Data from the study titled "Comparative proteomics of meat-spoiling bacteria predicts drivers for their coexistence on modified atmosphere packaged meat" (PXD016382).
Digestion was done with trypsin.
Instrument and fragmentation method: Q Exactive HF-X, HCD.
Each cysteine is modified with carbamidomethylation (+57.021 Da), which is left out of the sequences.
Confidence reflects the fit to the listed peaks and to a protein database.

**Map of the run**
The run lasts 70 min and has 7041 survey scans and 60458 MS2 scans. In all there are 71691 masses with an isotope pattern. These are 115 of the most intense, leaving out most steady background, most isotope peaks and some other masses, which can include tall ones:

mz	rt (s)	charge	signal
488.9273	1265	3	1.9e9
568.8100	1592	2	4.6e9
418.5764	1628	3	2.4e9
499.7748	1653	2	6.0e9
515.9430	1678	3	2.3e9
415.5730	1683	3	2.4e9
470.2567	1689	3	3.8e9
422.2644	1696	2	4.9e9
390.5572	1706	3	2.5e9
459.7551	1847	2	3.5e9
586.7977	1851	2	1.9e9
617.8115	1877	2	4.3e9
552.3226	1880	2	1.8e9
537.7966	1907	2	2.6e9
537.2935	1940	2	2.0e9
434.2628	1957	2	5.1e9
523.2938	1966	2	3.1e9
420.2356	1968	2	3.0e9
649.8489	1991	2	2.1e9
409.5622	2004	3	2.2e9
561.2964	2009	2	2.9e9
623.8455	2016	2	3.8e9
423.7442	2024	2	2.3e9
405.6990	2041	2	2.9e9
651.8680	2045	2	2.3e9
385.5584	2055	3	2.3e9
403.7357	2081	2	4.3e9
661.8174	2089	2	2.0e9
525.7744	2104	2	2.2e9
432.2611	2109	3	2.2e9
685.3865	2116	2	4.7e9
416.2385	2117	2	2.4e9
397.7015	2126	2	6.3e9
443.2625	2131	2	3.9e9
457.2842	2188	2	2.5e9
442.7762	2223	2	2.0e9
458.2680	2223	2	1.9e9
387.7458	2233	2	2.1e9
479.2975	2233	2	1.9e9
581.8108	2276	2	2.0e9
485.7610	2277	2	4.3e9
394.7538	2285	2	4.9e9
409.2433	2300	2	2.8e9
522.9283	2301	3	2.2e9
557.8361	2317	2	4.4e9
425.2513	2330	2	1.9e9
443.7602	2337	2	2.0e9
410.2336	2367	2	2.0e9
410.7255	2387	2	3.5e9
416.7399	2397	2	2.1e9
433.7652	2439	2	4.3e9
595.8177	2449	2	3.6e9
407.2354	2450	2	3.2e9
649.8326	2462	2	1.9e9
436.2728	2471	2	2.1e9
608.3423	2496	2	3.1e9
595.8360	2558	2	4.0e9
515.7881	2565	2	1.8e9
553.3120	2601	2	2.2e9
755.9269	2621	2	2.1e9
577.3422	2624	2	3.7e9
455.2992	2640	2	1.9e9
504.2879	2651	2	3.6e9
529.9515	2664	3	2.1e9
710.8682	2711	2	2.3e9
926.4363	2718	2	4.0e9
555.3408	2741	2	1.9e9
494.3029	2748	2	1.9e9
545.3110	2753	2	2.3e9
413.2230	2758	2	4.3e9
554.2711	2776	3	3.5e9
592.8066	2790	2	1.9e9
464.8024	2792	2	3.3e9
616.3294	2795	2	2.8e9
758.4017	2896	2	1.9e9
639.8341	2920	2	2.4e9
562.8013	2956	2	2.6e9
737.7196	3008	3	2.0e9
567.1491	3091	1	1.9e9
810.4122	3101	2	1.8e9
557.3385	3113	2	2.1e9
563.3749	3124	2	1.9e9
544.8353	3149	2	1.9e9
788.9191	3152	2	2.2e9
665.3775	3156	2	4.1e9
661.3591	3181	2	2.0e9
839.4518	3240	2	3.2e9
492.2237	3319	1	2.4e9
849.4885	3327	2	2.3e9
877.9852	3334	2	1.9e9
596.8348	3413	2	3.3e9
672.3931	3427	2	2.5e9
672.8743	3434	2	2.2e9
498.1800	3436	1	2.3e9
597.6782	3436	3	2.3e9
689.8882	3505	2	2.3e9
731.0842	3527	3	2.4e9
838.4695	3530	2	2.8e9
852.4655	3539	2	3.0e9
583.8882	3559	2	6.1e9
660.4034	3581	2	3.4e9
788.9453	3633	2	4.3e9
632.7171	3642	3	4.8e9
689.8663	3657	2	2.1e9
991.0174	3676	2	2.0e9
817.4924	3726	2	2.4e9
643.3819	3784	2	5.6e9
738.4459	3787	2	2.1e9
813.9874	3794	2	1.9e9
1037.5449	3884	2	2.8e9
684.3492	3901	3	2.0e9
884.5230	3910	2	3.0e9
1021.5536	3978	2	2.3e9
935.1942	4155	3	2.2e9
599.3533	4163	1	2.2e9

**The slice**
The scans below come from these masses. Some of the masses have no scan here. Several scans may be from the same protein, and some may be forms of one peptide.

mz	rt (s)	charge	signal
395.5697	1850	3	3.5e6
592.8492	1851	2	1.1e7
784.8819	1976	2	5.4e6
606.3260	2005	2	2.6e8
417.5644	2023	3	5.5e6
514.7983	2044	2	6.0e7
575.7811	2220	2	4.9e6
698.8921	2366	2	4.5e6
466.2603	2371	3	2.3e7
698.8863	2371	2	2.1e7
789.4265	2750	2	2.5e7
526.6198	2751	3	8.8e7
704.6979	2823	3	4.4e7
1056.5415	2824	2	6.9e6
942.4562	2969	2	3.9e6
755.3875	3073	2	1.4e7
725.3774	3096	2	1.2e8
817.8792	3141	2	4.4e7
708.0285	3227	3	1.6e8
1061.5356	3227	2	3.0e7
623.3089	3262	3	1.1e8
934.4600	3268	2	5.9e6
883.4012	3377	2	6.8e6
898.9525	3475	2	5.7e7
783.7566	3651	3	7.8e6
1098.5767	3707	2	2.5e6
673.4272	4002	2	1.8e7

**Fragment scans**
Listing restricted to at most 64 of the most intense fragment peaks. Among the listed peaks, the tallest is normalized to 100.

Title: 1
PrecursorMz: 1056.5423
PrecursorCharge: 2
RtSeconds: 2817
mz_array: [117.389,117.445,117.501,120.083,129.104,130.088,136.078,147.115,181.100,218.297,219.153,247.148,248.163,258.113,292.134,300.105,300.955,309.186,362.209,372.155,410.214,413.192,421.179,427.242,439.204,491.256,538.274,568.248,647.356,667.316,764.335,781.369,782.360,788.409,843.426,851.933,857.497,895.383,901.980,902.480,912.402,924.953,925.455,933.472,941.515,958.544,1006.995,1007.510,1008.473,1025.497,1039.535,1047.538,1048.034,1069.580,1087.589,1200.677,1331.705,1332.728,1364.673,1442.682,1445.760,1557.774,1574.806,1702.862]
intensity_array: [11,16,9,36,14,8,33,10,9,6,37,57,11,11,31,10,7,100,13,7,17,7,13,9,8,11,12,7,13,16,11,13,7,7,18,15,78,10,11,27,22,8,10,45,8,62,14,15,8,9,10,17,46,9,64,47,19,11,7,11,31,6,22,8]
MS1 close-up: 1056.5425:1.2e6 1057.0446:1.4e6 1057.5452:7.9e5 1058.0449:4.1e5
Sequence: VFYQENMIETPLRENTK (prob. 0.99)
Protein: DNA-directed RNA polymerase subunit epsilon (rnpZA, A0A1D2KQ32)
Annotation:
  857.50 y7
  1087.59 y9
  958.54 y8
  247.15 b2
  1200.68 y10
  1048.03 precursor-NH3++
  933.47 y15++
  219.15 a2
  120.08 imm F
  136.08 imm Y
  292.13 internal YQ
  1445.76 y12
  1574.81 y13
  912.40 b7
  1331.71 y11
  843.43 y14-NH3++
  1047.54 precursor-H2O++
  410.21 b3
  667.32 b5
  851.93 y14++
  1007.00 y16++
  129.10 y1-H2O
  647.36 y5
  781.37 b6
  421.18 internal YQE
  362.21 y3
  538.27 b4
  248.16 y2
  258.11 internal QE
  491.26 y4
  764.34 b6-NH3
  147.12 y1
  925.46 y15-NH3++ isotope
  895.38 b7-NH3
  1069.58 y9-H2O
  1025.50 b8
  130.09 y1-NH3
  1008.47 b8-NH3
  1702.86 y14
  439.20 internal FYQ
  924.95 y15-NH3++
  941.52 y8-NH3
  568.25 internal FYQE
  372.16 internal QEN
  1557.77 y13-NH3

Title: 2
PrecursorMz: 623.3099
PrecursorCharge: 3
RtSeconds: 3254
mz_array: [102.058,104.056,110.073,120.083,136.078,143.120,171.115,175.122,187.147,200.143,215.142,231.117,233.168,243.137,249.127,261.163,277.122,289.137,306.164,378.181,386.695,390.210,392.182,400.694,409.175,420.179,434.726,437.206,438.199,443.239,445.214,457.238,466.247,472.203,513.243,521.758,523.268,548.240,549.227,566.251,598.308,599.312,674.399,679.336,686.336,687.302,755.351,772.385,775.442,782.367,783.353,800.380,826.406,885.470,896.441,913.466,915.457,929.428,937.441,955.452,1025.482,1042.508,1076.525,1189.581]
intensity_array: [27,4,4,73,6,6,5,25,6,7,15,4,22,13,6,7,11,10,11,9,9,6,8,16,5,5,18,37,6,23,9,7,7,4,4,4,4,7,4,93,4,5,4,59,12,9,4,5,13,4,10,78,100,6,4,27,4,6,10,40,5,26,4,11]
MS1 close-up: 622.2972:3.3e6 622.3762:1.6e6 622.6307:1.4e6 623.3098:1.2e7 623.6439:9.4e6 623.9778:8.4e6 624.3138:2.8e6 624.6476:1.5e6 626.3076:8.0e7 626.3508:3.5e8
Sequence: LTNHGYNIEFIEMMR (prob. 0.99)
Protein: DNA-directed RNA polymerase subunit epsilon (rnpZA, A0A1D2KQ32)
Annotation:
  826.41 y6
  566.25 y4
  800.38 b7
  120.08 imm F
  679.34 y5
  955.45 y7
  437.21 y3
  913.47 b8
  1042.51 b9
  175.12 y1
  233.17 internal FI-CO
  400.69 b7++
  215.14 b2
  243.14 internal IE
  686.34 b6
  306.16 y2
  1189.58 b10
  277.12 internal EF
  937.44 y7-H2O
  289.14 y2-NH3
  783.35 b7-NH3
  392.18 b7-NH3++
  548.24 y4-H2O
  261.16 internal FI
  457.24 b8++
  466.25 b4
  390.21 internal IEF
  187.15 a2
  249.13 internal EF-CO
  136.08 imm Y
  885.47 a8
  772.39 a7
  420.18 y3-NH3
  1025.48 b9-NH3
  523.27 b5
  896.44 b8-NH3
  110.07 imm H
  472.20 internal NHGY
  521.76 b9++
  104.06 imm M
  549.23 y4-NH3
  513.24 b9-NH3++
  782.37 b7-H2O

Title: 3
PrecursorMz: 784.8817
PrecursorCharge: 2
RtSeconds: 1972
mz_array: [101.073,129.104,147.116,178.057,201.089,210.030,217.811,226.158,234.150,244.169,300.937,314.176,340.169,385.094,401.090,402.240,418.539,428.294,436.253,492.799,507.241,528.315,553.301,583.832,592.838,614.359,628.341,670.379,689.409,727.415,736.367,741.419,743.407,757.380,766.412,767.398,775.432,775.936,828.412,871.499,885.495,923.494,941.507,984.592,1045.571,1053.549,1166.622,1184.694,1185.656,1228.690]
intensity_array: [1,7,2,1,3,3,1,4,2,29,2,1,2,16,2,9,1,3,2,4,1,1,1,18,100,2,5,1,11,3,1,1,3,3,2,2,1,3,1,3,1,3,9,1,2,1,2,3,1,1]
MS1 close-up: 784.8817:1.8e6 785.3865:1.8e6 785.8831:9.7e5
Sequence: unknown

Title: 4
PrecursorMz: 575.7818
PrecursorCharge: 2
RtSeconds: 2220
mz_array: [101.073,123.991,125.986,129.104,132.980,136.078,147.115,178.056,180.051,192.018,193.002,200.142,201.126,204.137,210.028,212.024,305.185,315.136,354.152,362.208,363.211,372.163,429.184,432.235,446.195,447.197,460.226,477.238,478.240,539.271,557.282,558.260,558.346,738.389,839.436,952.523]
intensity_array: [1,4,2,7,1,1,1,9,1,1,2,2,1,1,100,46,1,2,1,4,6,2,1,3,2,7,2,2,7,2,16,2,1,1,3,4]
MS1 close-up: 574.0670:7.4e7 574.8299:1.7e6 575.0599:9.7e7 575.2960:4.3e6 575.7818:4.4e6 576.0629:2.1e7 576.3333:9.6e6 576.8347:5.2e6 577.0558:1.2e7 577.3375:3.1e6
Sequence: unknown

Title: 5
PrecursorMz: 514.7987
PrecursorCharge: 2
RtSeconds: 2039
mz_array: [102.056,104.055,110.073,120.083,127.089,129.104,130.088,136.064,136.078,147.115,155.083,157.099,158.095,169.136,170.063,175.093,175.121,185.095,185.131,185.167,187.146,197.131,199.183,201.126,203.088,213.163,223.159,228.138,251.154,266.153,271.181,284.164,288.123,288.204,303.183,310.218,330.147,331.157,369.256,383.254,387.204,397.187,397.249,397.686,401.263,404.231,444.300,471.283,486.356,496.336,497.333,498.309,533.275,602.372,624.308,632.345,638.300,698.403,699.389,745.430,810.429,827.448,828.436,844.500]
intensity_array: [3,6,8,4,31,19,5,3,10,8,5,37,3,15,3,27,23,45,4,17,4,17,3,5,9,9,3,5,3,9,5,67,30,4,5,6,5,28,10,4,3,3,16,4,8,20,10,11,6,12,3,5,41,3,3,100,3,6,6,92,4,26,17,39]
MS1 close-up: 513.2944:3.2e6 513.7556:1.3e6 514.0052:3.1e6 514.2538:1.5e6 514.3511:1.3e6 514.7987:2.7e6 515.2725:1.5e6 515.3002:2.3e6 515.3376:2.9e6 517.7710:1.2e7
Sequence: SPVIVETGAR (prob. 0.99)
Protein: Probable septum site-determining protein MinC (minC, A0A291KD65)
Annotation:
  632.35 y6
  745.43 y7
  284.16 b3
  185.10 b2
  533.28 y5
  844.50 y8
  157.10 a2
  288.12 internal ETG
  175.12 y1
  404.23 y4
  185.17 internal VI-CO
  197.13 internal PV
  397.25 b4
  169.14 internal PV-CO
  471.28 y9++
  369.26 a4
  266.15 b3-H2O
  213.16 internal VI
  310.22 internal PVI
  303.18 y3
  387.20 y4-NH3
  102.06 imm E
  158.10 y1-NH3

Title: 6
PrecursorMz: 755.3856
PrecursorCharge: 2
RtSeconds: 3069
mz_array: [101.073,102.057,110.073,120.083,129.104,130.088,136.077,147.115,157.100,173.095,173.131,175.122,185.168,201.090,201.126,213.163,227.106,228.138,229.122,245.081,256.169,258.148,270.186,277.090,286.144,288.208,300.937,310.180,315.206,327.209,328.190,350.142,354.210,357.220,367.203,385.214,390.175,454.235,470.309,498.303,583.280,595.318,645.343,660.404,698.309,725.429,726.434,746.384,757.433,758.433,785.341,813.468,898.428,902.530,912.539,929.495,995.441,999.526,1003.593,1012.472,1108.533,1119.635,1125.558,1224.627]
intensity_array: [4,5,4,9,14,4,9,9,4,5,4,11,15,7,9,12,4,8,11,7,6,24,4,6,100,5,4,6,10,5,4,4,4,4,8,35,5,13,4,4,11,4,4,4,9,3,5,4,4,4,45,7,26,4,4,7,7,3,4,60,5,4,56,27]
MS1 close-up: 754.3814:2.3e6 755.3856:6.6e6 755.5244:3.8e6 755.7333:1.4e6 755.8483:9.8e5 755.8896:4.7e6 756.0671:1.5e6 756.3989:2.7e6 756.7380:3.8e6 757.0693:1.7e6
Sequence: DGIVLNLSDESGYK (prob. 0.99)
Protein: Probable septum site-determining protein MinC (minC, A0A291KD65)
Annotation:
  286.14 b3
  1012.47 y9
  1125.56 y10
  785.34 y7
  385.21 b4
  1224.63 y11
  898.43 y8
  258.15 a3
  185.17 internal IV-CO
  129.10 y1-H2O
  454.24 y4
  213.16 internal IV
  583.28 y5
  147.12 y1
  136.08 imm Y
  698.31 y6
  201.13 internal LS
  367.20 y3
  228.14 internal LN
  245.08 internal DE
  995.44 y9-NH3
  310.18 y2
  327.21 internal VLN
  102.06 imm E
  1108.53 y10-NH3
  746.38 precursor-H2O++
  173.13 internal LS-CO
  595.32 b6-NH3
  130.09 y1-NH3
  498.30 b5
  270.19 internal GIV
  357.22 a4
  725.43 b7

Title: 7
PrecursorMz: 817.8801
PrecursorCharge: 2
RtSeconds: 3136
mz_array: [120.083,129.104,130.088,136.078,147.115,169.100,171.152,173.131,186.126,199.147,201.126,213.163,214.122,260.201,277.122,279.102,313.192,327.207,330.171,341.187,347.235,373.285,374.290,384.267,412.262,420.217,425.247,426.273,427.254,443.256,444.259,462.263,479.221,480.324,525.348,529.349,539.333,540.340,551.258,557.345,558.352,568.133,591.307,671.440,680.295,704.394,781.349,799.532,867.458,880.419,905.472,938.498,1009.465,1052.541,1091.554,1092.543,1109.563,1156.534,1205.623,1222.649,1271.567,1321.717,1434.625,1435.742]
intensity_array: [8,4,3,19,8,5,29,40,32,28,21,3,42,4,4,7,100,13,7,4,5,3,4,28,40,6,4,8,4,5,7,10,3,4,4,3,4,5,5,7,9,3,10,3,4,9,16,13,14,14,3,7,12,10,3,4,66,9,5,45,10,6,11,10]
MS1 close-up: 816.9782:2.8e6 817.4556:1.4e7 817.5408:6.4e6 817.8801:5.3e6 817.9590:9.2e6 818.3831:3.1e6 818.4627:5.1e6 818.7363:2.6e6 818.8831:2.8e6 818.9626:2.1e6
Sequence: SIYDFEVTEMSGEK (prob. 0.99)
Protein: Glutathione peroxidase (gpo, A0A2X0QM73)
Annotation:
  173.13 a2
  201.13 b2
  136.08 imm Y
  781.35 y7
  880.42 y8
  1009.47 y9
  1434.63 y12
  1271.57 y11
  1156.53 y10
  147.12 y1
  120.08 imm F
  330.17 internal EVT
  420.22 y4
  551.26 y5
  680.30 y6
  129.10 y1-H2O
  479.22 b4
  130.09 y1-NH3
Probably co-isolated: VVNVIGNAYLEDTVK/2 at m/z 817.46, with b2 199.15, b3 313.19, y3 347.24, b4 412.26, y4 462.26, b5 525.35, y5 591.31, y6 704.39, y7 867.46, y8 938.50, y9 1052.54, y10 1109.56, y11 1222.65, y12 1321.72

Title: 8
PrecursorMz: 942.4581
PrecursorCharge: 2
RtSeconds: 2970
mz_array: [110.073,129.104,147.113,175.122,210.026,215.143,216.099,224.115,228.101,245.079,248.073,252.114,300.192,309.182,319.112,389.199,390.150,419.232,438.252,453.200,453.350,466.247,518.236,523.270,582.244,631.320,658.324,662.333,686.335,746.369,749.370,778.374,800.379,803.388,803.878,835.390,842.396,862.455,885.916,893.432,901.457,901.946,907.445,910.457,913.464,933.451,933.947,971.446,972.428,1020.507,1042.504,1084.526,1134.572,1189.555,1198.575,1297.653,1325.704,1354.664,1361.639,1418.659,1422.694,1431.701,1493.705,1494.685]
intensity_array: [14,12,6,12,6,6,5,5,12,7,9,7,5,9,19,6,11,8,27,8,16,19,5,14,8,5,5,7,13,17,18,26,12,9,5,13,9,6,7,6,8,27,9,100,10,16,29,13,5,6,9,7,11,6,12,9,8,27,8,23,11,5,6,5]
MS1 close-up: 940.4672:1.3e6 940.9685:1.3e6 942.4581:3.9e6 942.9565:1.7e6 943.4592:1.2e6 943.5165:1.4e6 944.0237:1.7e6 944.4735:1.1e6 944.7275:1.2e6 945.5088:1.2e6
Compared with scan 2, the neutral mass is about 15.99 Da heavier. Shared peaks include scan 2's b2, b4, b5, b6, b7, b8, b9 and y1. Moved by the same mass: that scan's y3 to 453.20, y4 to 582.24, y6 to 842.40, y7 to 971.45.
Sequence: LTNHGYNIEFIEMM(ox)R (prob. 0.60); alternatively LTNHGYNIEFIEM(ox)MR (prob. 0.40)
These differ only in where the modification sits.
Protein: DNA-directed RNA polymerase subunit epsilon (rnpZA, A0A1D2KQ32)
Annotation (first sequence):
  910.46 precursor-CH4SO++
  933.95 precursor-NH3++
  438.25 a4
  1354.66 y11-CH4SO
  778.37 y12++
  1418.66 y11
  466.25 b4
  746.37 y12-CH4SO++
  933.45 precursor-H2O++
  110.07 imm H
  523.27 b5
  971.45 y7
  835.39 y13++
  686.34 b6
  175.12 y1
  1198.58 y9
  800.38 b7
  1134.57 y9-CH4SO
  913.46 b8
  842.40 y6
  907.45 y7-CH4SO
  1042.50 b9
  803.39 y13-CH4SO++
  453.20 y3
  582.24 y4
  1361.64 y10
  885.92 y14++
  1084.53 y8
  389.20 y3-CH4SO
  215.14 b2
  1431.70 b12

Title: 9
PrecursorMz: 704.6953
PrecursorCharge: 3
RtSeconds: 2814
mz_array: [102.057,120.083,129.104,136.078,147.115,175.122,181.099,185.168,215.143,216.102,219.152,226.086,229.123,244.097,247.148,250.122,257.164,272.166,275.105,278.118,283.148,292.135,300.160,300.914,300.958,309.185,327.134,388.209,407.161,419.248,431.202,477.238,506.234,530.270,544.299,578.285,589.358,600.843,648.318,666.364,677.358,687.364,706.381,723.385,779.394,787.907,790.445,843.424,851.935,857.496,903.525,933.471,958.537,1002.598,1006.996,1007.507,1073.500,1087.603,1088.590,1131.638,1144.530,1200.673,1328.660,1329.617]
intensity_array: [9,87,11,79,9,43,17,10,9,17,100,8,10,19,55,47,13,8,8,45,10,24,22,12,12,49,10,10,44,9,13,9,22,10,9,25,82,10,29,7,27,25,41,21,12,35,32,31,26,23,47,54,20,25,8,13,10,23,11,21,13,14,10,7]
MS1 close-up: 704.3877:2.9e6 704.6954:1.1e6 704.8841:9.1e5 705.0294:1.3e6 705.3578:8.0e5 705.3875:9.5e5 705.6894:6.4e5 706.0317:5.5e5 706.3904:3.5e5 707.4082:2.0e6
The same neutral mass as scan 1, in a different charge state and at about the same time. The peaks in common include scan 1's b2, y1, y7, y8, y10, y14++, y15++ and y16++.
Sequence: VFYQENMIETPLRENTK (prob. 0.99)
Protein: DNA-directed RNA polymerase subunit epsilon (rnpZA, A0A1D2KQ32)
Annotation:
  219.15 a2
  120.08 imm F
  136.08 imm Y
  247.15 b2
  933.47 y15++
  787.91 y13++
  843.42 y14-NH3++
  851.94 y14++
  857.50 y7
  723.39 y12++
  958.54 y8
  1200.67 y10
  1007.51 y16++ isotope
  779.39 y13-NH3++
  129.10 y1-H2O
  600.84 y10++
  544.30 y9++
  147.12 y1
  102.06 imm E
  1007.00 y16++
  666.36 y11++

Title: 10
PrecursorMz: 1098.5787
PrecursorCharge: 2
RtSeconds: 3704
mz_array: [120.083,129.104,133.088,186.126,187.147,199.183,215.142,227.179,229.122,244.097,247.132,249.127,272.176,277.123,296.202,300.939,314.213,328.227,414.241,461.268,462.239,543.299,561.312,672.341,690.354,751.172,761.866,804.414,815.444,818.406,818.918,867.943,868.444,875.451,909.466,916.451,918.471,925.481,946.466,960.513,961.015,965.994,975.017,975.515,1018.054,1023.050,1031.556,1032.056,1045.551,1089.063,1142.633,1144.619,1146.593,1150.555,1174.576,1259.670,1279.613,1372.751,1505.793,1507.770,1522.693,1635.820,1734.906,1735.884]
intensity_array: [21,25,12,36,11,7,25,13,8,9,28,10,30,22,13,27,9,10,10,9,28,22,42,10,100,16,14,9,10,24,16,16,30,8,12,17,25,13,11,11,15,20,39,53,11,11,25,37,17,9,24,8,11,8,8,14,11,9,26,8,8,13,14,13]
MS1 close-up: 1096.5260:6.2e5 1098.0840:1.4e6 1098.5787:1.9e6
Sequence: FEGKVEPESFEKDIVTLLD picked at isotope +1 (prob. 0.99)
Protein: Glutathione peroxidase (gpo, A0A2X0QM73)
Annotation:
  690.35 b6
  975.52 b17++ isotope
  561.31 b5
  975.02 b17++
  1032.06 b18++ isotope
  186.13 internal GK
  868.44 b15++ isotope
  462.24 b4
  247.13 y2
  1505.79 y13
  1031.56 b18++
  215.14 internal TL
  918.47 b16++
  818.41 b14++
  277.12 b2
  543.30 b5-H2O
  120.08 imm F
  965.99 b17-H2O++
  916.45 b8
  867.94 b15++
  1734.91 b15
  761.87 b13++
  1635.82 b14
  296.20 internal IVT-H2O
  227.18 internal LL
  909.47 b16-H2O++
  1023.05 b18-NH3++
  187.15 internal TL-CO
  1279.61 b11
  414.24 internal EGKV
  672.34 b6-H2O
  328.23 internal TLL
  249.13 a2
  1089.06 precursor-H2O++
  314.21 internal IVT
  461.27 y4
  229.12 y2-H2O
  1150.56 b10
  199.18 internal LL-CO

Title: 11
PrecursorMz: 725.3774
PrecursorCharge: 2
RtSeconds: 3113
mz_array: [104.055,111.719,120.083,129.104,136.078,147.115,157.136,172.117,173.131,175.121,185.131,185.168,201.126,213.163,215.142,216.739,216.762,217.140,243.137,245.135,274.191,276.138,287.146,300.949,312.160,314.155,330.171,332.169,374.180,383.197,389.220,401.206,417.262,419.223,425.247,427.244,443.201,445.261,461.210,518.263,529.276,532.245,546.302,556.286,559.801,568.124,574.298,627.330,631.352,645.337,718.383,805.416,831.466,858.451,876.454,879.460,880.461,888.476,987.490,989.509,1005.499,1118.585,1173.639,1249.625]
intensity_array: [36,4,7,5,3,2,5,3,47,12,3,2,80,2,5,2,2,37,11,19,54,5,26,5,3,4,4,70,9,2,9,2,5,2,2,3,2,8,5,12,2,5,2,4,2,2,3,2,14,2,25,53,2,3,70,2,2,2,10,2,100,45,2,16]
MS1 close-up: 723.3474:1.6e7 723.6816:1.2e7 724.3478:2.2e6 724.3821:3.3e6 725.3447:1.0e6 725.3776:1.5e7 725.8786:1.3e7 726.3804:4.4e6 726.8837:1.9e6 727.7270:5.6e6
Sequence: SLMIEASSIEDVR (prob. 0.99)
Protein: DNA-directed RNA polymerase subunit epsilon (rnpZA, A0A1D2KQ32)
Annotation:
  1005.50 y9
  201.13 b2
  876.45 y8
  332.17 b3
  274.19 y2
  805.42 y7
  173.13 a2
  1118.59 y10
  217.14 internal LM-CO
  104.06 imm M
  718.38 y6
  245.14 internal LM
  1249.63 y11
  631.35 y5
  175.12 y1
  518.26 y4
  243.14 internal IE
  987.49 y9-H2O
  389.22 y3
  374.18 internal MIE
  215.14 internal IE-CO
  314.16 b3-H2O
  330.17 internal SIE
  556.29 b5-H2O
  574.30 b5
  427.24 b4-H2O
  312.16 internal SIE-H2O
  858.45 y8-H2O
  645.34 b6
  401.21 internal IEAS
  546.30 a5
  559.80 y10++
  627.33 b6-H2O

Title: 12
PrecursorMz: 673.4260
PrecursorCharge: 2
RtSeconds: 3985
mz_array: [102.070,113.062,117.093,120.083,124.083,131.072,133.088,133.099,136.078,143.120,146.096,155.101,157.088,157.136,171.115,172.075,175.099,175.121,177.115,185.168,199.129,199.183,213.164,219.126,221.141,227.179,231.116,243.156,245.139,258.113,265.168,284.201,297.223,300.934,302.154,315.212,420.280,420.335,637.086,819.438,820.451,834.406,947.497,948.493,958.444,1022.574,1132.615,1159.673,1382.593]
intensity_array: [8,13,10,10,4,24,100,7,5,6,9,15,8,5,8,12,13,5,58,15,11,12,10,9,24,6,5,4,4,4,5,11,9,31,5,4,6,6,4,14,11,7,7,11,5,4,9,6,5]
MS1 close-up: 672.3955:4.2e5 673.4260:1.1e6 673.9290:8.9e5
Sequence: no peptide assigned

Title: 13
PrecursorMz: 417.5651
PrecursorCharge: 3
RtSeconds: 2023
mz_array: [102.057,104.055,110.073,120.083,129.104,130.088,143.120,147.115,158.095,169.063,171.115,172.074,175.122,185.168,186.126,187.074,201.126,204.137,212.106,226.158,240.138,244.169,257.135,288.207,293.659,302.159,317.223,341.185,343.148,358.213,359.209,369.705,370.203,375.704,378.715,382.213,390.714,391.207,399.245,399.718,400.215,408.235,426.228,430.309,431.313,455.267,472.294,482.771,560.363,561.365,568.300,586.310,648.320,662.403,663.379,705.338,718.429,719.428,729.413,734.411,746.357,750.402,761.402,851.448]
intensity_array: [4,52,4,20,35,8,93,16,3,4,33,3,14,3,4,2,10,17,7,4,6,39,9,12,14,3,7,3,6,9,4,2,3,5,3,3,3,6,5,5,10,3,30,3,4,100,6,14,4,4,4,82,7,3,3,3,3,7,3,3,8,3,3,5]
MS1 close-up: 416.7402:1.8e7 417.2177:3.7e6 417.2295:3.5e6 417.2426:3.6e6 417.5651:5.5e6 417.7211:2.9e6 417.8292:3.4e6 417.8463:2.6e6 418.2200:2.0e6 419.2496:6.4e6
Sequence: EGVITNRFEGK picked at isotope +1 (prob. 0.99)
Protein: Glutathione peroxidase (gpo, A0A2X0QM73)
Annotation:
  129.10 y1-H2O
  426.23 y7++
  120.08 imm F
  204.14 y2
  147.12 y1
  482.77 y8++
  130.09 y1-NH3
  375.70 y6++
  851.45 y7
  102.06 a1
  169.06 b2-H2O
  186.13 y2-H2O
  750.40 y6
  187.07 b2

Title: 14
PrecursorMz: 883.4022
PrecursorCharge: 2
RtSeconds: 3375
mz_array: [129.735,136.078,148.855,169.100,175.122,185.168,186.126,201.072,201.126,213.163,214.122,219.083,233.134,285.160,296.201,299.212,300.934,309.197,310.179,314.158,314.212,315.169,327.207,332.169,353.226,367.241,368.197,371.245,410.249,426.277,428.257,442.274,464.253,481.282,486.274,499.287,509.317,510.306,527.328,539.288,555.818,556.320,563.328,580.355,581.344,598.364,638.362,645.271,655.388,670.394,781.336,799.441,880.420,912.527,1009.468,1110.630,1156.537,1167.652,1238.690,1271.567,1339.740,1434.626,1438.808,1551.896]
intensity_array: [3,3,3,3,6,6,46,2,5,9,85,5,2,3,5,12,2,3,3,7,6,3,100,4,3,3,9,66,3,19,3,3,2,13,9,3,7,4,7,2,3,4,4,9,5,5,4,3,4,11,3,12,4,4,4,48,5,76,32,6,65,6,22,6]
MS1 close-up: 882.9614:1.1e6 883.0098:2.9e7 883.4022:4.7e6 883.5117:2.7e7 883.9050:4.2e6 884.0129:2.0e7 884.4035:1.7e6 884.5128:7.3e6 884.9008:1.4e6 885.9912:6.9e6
Compared with scan 7, this peptide measures about 131.04 Da heavier. Shared peaks include scan 7's y8, y9, y10, y11 and y12. Shifted by that mass: scan 7's b2 to 332.17 (b3 here).
Sequence: MSIYDFEVTEMSGEK (prob. 0.90)
Protein: Glutathione peroxidase (gpo, A0A2X0QM73)
Annotation:
  314.16 b3-H2O
  1271.57 y11
  1434.63 y12
  219.08 b2
  1156.54 y10
  332.17 b3
  880.42 y8
  1009.47 y9
  136.08 imm Y
  315.17 y3-H2O
  201.07 b2-H2O
Probably co-isolated: NVLVTAGPTIEAIDPVR/2 at m/z 883.02, with y1 175.12, b2 214.12, b3 327.21, y3 371.25, b4 426.28, y4 486.27, b5 527.33, b6 598.36, b7 655.39, y6 670.39, y7 799.44, y8 912.53, y10 1110.63, y11 1167.65, y12 1238.69, y13 1339.74, y14 1438.81, y15 1551.90

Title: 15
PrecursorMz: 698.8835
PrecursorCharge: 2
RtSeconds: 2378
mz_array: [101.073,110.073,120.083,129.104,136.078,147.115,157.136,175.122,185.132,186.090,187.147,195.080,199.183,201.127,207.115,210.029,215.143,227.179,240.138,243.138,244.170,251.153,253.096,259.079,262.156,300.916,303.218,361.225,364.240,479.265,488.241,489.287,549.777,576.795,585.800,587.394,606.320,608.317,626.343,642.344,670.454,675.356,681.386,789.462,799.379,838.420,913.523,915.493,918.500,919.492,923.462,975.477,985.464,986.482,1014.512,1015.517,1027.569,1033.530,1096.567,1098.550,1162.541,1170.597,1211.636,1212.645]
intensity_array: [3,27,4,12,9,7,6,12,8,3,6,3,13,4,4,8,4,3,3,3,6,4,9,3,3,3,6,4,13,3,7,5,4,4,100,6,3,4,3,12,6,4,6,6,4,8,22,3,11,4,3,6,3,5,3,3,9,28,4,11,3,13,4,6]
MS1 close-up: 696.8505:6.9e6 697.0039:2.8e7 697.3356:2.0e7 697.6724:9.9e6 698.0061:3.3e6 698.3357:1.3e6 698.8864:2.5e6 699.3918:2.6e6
Sequence: IIHDESDLIVSR (prob. 0.99)
Protein: Probable septum site-determining protein MinC (minC, A0A291KD65)
Annotation:
  585.80 y10++
  1033.53 y9
  110.07 imm H
  1170.60 y10
  199.18 a2
  364.24 b3
  642.34 y11++
  175.12 y1
  918.50 y8
  253.10 internal HD
  587.39 y5
  789.46 y7
  576.80 y10-H2O++
  251.15 internal IH
  361.23 y3
  608.32 b5
  227.18 b2
  1015.52 y9-H2O
  923.46 b8
  262.16 y2
  479.27 b4

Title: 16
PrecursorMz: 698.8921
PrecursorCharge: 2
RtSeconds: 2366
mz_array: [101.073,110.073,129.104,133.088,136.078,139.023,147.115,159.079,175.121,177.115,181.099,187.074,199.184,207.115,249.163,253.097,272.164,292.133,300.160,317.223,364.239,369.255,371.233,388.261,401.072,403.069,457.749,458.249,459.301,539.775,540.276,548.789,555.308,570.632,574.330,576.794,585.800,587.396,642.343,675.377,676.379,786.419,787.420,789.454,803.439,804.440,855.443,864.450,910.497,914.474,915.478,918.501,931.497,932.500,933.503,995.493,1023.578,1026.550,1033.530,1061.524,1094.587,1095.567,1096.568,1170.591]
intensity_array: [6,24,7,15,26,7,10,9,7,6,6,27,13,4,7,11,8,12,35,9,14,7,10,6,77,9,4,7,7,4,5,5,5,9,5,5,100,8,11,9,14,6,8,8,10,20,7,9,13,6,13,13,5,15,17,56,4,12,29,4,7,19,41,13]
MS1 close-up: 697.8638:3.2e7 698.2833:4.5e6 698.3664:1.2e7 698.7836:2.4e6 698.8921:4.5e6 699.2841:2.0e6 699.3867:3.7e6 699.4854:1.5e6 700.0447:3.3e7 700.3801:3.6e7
The same precursor as scan 15 and at about the same time. Shared peaks include scan 15's y1, y5, y7, y8, y9, y10, y10++ and y11++.
Sequence: IIHDESDLIVSR (prob. 0.90)
Protein: Probable septum site-determining protein MinC (minC, A0A291KD65)
Annotation:
  585.80 y10++
  1033.53 y9
  110.07 imm H
  364.24 b3
  1170.59 y10
  199.18 a2
  918.50 y8
  642.34 y11++
  789.45 y7
  587.40 y5
  175.12 y1
  576.79 y10-H2O++
Probably co-isolated: DAIYQQTDAAGLK/2 at m/z 697.36, with y1 147.12, b2 187.07, b3 300.16, y3 317.22, y4 388.26, y5 459.30, y6 574.33, y7 675.38, y8 803.44, y9 931.50

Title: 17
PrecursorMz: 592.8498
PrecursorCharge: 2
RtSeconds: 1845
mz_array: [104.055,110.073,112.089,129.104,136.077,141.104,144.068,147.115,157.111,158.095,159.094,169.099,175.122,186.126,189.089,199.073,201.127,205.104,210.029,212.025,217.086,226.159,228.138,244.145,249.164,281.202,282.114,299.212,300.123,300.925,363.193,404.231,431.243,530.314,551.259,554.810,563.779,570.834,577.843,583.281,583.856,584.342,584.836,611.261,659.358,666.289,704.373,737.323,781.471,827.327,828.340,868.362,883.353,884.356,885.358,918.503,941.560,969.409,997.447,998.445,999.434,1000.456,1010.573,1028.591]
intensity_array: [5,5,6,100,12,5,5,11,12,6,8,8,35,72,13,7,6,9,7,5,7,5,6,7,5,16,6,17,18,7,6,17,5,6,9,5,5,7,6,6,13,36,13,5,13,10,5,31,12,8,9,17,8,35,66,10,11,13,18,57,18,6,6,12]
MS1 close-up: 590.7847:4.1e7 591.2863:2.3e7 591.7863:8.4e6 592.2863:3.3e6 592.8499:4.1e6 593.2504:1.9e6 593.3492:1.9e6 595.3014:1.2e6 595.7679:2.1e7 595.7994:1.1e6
Sequence: RSPVIVETGAR (prob. 0.90)
Protein: Probable septum site-determining protein MinC (minC, A0A291KD65)
Annotation:
  584.34 precursor-NH3++
  175.12 y1
  404.23 y4
  781.47 b7
  157.11 y1-H2O
  1028.59 y10
  941.56 y9
  244.15 b2
  158.10 y1-NH3
  1010.57 b10
  112.09 imm R-NH3
Probably co-isolated: DTTMADGMSEK/2 at m/z 593.25, with y1 147.12, b2 217.09, y3 363.19, y5 551.26, y6 666.29, y7 737.32

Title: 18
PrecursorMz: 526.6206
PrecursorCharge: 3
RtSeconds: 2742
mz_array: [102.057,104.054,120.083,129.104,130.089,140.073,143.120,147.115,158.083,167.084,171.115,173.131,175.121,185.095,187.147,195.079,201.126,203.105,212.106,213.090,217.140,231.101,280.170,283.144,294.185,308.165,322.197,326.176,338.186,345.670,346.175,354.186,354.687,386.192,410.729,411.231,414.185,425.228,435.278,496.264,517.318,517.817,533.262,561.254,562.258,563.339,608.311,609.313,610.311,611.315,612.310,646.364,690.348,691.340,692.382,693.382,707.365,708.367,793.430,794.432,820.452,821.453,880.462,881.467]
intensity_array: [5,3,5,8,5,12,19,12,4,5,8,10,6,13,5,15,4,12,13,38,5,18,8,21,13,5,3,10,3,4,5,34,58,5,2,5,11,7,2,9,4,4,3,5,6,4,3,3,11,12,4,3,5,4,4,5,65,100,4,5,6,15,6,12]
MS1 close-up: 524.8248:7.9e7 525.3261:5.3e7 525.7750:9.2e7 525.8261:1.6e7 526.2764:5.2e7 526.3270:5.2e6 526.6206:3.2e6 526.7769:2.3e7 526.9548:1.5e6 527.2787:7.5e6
Compared with scan 11, this peptide measures about 128.10 Da heavier. Recurring here: that scan's b2. Moved by the same mass: that scan's y3 to 517.32 (y4 here), y4 to 646.36 (y5 here).
Sequence: SLMIEASSIEDVRK (prob. 0.90)
Protein: DNA-directed RNA polymerase subunit epsilon (rnpZA, A0A1D2KQ32)
Annotation:
  707.37 b13-H2O++
  147.12 y1
  173.13 a2
  130.09 y1-NH3
  201.13 b2
  517.32 y4
  104.05 imm M
  646.36 y5

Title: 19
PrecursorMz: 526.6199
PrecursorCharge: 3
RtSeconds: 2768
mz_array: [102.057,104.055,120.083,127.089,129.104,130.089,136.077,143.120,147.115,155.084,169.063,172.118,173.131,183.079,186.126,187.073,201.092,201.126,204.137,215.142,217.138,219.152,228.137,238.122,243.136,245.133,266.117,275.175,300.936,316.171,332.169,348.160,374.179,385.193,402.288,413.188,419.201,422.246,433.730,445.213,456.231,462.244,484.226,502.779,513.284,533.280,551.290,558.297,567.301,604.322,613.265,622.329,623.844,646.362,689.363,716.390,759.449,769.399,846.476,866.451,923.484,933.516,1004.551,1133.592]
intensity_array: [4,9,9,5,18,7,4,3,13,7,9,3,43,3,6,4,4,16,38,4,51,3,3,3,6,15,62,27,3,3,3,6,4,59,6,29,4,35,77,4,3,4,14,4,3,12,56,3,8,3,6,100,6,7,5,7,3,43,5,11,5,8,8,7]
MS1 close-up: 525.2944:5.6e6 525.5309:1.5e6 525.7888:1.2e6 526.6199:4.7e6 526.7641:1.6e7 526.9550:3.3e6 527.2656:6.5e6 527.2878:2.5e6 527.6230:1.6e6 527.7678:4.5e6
The same precursor as scan 18 and at about the same time. Shared peaks include scan 18's b2, y1 and y5.
Sequence: SLMIEASSIEDVRK (prob. 0.99)
Protein: DNA-directed RNA polymerase subunit epsilon (rnpZA, A0A1D2KQ32)
Annotation:
  173.13 a2
  129.10 y1-H2O
  201.13 b2
  147.12 y1
  104.06 imm M
  933.52 y8
  1004.55 y9
  567.30 y10++
  130.09 y1-NH3
  1133.59 y10
  646.36 y5
  623.84 y11++
  402.29 y3
  689.36 y12++
  846.48 y7
  102.06 imm E
  502.78 y9++
  558.30 y10-H2O++
  759.45 y6
  332.17 b3
Probably co-isolated: EGPFAEFAGK/2 at m/z 526.76, with b2 187.07, y2 204.14, y3 275.18, y4 422.25, y5 551.29, y6 622.33, y7 769.40, y8 866.45

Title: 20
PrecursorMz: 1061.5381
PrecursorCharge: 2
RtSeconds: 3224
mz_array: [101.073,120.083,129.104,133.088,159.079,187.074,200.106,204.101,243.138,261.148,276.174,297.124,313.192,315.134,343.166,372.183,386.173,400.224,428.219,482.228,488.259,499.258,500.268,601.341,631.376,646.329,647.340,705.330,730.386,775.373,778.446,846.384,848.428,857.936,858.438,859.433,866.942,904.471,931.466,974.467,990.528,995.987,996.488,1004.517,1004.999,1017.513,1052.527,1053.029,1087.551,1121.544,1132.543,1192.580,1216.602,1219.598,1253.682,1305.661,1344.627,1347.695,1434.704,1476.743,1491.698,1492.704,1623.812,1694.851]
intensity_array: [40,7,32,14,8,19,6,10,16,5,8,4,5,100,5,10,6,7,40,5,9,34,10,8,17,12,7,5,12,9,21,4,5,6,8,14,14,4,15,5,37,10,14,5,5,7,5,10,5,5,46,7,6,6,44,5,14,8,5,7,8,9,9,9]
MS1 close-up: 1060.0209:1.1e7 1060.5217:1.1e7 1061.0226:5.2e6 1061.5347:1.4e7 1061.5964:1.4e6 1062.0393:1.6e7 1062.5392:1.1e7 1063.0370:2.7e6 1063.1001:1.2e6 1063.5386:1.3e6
Sequence: DAQIAFEKNDPDFKLEEI (prob. 0.99)
Protein: DNA-directed RNA polymerase subunit epsilon (rnpZA, A0A1D2KQ32)
Annotation:
  315.13 b3
  1132.54 b10
  101.07 imm Q
  428.22 b4
  990.53 y8
  499.26 b5
  778.45 y6
  187.07 b2
  631.38 y5
  243.14 y2-H2O
  931.47 b16++
  866.94 b15++
  1344.63 b12
  996.49 b17++ isotope
  646.33 b6
  730.39 internal PDFKLE
  1053.03 precursor-NH3++
  995.99 b17++
  372.18 y3-H2O
  488.26 internal PDFK
  1492.70 b13 isotope
  1623.81 y13
  775.37 b7
  1694.85 y14
  1347.70 y11
  159.08 a2
  276.17 internal FK
  601.34 internal PDFKL
  1491.70 b13
  858.44 b15-H2O++ isotope
  400.22 a4
  1476.74 y12
  120.08 imm F
  1017.51 b9
  857.94 b15-H2O++
  200.11 internal AQ
  1219.60 y10
  261.15 y2
  313.19 internal AQI
  1052.53 precursor-H2O++
  482.23 b5-NH3
  1087.55 y9-H2O
  297.12 b3-H2O
  904.47 y15++

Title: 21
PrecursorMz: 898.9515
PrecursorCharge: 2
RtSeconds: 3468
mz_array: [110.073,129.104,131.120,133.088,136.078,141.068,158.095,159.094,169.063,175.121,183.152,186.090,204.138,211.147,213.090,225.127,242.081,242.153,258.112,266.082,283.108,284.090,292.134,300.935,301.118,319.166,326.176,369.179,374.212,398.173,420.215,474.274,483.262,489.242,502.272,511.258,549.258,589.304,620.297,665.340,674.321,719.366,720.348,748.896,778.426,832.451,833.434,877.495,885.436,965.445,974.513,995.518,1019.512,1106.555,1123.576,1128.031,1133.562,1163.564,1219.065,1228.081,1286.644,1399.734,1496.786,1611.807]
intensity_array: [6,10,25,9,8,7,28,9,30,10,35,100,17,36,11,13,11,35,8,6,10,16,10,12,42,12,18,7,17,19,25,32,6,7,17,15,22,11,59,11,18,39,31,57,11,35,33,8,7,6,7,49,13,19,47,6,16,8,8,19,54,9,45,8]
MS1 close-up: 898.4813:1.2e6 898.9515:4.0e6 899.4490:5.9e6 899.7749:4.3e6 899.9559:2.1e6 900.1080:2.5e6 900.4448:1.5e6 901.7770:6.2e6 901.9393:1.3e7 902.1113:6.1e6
Sequence: NADPLYQYLVAETDGK (prob. 0.99)
Protein: Glutathione peroxidase (gpo, A0A2X0QM73)
Annotation:
  186.09 b2
  620.30 y6
  748.90 y13++
  1286.64 y11
  995.52 y9
  1123.58 y10
  1496.79 y13
  301.12 b3
  719.37 y7
  211.15 internal PL
  832.45 y8
  183.15 internal PL-CO
  169.06 b2-NH3
  158.10 a2
  420.22 y4
  549.26 y5
  1106.56 y10-NH3
  398.17 b4
  326.18 internal DPL
  674.32 b6
  374.21 internal PLY
  204.14 y2
  502.27 internal PLYQ
  284.09 b3-NH3
  511.26 b5
  319.17 y3
  665.34 internal PLYQY
  778.43 internal PLYQYL
  213.09 internal DP
  129.10 y1-H2O
  283.11 b3-H2O
  292.13 internal YQ
  1399.73 y12
  1611.81 y14
  136.08 imm Y
  489.24 internal DPLY
  483.26 a5
  965.45 b8

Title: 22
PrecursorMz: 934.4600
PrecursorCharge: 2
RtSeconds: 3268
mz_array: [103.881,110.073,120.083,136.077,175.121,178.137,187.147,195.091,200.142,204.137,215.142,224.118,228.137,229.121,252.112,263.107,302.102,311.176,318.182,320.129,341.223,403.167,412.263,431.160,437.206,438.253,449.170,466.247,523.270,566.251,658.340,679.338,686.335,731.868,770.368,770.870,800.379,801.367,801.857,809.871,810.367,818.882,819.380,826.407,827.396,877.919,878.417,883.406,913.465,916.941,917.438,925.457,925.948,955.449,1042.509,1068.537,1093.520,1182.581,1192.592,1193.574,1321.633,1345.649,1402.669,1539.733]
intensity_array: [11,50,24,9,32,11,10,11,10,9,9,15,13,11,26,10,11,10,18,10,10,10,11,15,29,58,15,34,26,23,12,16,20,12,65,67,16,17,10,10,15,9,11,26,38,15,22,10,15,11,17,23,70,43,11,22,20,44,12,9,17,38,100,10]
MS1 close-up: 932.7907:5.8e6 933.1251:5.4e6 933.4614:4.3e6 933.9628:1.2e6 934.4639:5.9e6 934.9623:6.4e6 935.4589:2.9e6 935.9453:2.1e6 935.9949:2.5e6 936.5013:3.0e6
Same neutral mass as scan 2, at another charge and at about the same time. Shared peaks include scan 2's b8, b9, y1, y3, y4, y5, y6 and y7.
Sequence: LTNHGYNIEFIEMMR (prob. 0.99)
Protein: DNA-directed RNA polymerase subunit epsilon (rnpZA, A0A1D2KQ32)
Annotation:
  1402.67 y11
  925.95 precursor-NH3++
  770.87 y12++ isotope
  770.37 y12++
  438.25 a4
  110.07 imm H
  1182.58 y9
  955.45 y7
  827.40 y13++
  1345.65 y10
  466.25 b4
  175.12 y1
  437.21 y3
  523.27 b5
  826.41 y6
  252.11 internal NH
  120.08 imm F
  925.46 precursor-H2O++
  566.25 y4
  1068.54 y8
  878.42 y14++ isotope
  686.34 b6
  800.38 b7
  679.34 y5
  913.47 b8
  877.92 y14++
  224.12 internal NH-CO
  228.14 internal NI
  658.34 a6
  195.09 internal HG
  819.38 y13-NH3++ isotope
  1042.51 b9
  187.15 a2
  1539.73 y12
  200.14 internal NI-CO
  311.18 b3-H2O
  818.88 y13-NH3++
  136.08 imm Y
  215.14 b2

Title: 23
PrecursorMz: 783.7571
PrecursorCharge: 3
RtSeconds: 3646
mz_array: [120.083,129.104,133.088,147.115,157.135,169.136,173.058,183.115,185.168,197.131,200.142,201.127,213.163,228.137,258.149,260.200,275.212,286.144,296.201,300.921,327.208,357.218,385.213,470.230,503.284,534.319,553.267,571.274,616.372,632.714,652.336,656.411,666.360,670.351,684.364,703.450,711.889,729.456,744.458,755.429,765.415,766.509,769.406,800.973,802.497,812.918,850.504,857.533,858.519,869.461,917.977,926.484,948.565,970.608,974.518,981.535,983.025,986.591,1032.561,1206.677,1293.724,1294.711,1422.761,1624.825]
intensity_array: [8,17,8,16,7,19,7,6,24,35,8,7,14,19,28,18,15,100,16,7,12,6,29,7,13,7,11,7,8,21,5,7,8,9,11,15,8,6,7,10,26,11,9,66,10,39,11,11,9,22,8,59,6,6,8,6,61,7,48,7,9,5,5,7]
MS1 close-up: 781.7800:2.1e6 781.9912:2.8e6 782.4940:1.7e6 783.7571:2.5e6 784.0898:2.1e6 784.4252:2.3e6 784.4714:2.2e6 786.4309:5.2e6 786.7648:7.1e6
Against scan 6, this peptide measures about 839.49 Da heavier. Recurring here: scan 6's b3, b4 and y1. Moved by the same mass: scan 6's y3 to 1206.68 (y10 here), y4 to 1293.72 (y11 here), y5 to 1422.76 (y12 here), y7 to 1624.83 (y14 here).
Sequence: DGIVLNLSDESGYKELINELK (prob. 0.99)
Protein: Probable septum site-determining protein MinC (minC, A0A291KD65)
Annotation:
  286.14 b3
  983.03 y17++
  926.48 y16++
  1032.56 y18++
  812.92 y14++
  385.21 b4
  258.15 a3
  185.17 internal IV-CO
  869.46 y15++
  228.14 internal LN
  260.20 y2
  129.10 y1-H2O
  147.12 y1
  213.16 internal IV
  503.28 y4
  327.21 internal VLN
  1293.72 y11
  769.41 y13++
  200.14 internal LN-CO
  917.98 y16-NH3++
  974.52 y17-NH3++
  711.89 y12++
  616.37 y5
  201.13 internal LS
  1624.83 y14
  986.59 y8
  173.06 b2
  1206.68 y10
  729.46 y6
  183.12 internal LS-H2O
  357.22 a4
  1422.76 y12

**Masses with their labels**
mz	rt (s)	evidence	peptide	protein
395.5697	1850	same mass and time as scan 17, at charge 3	RSPVIVETGAR	minC
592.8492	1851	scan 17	RSPVIVETGAR	minC
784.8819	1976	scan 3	unassigned	-
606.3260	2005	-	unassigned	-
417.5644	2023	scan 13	EGVITNRFEGK picked at isotope +1	gpo
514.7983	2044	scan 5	SPVIVETGAR	minC
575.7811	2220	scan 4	unassigned	-
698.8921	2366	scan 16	IIHDESDLIVSR	minC
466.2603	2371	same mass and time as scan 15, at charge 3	IIHDESDLIVSR	minC
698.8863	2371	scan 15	IIHDESDLIVSR	minC
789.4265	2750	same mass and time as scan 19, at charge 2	SLMIEASSIEDVRK	rnpZA
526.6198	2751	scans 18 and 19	SLMIEASSIEDVRK	rnpZA
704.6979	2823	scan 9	VFYQENMIETPLRENTK	rnpZA
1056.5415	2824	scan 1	VFYQENMIETPLRENTK	rnpZA
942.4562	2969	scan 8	LTNHGYNIEFIEMM(ox)R (site uncertain)	rnpZA
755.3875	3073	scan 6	DGIVLNLSDESGYK	minC
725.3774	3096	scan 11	SLMIEASSIEDVR	rnpZA
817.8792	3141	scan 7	SIYDFEVTEMSGEK	gpo
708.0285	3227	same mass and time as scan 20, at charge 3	DAQIAFEKNDPDFKLEEI	rnpZA
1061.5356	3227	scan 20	DAQIAFEKNDPDFKLEEI	rnpZA
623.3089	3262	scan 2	LTNHGYNIEFIEMMR	rnpZA
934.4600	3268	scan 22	LTNHGYNIEFIEMMR	rnpZA
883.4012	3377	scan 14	MSIYDFEVTEMSGEK	gpo
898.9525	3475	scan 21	NADPLYQYLVAETDGK	gpo
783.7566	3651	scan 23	DGIVLNLSDESGYKELINELK	minC
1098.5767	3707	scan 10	FEGKVEPESFEKDIVTLLD picked at isotope +1	gpo
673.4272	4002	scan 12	unassigned	-

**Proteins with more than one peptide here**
- Scans 1, 2, 8, 9, 11, 18, 19, 20 and 22: 5 peptides of DNA-directed RNA polymerase subunit epsilon (rnpZA, A0A1D2KQ32). These scans cover residues 5-35 and 37-69 of its 69 residues.
- Scans 5, 6, 15, 16, 17 and 23: 5 peptides of Probable septum site-determining protein MinC (minC, A0A291KD65). These scans cover residues 14-34, 51-61 and 74-85 of its 228 residues.
- Scans 7, 10, 13, 14 and 21: 5 peptides of Glutathione peroxidase (gpo, A0A2X0QM73). These scans cover residues 15-29, 115-130 and 144-169 of its 169 residues.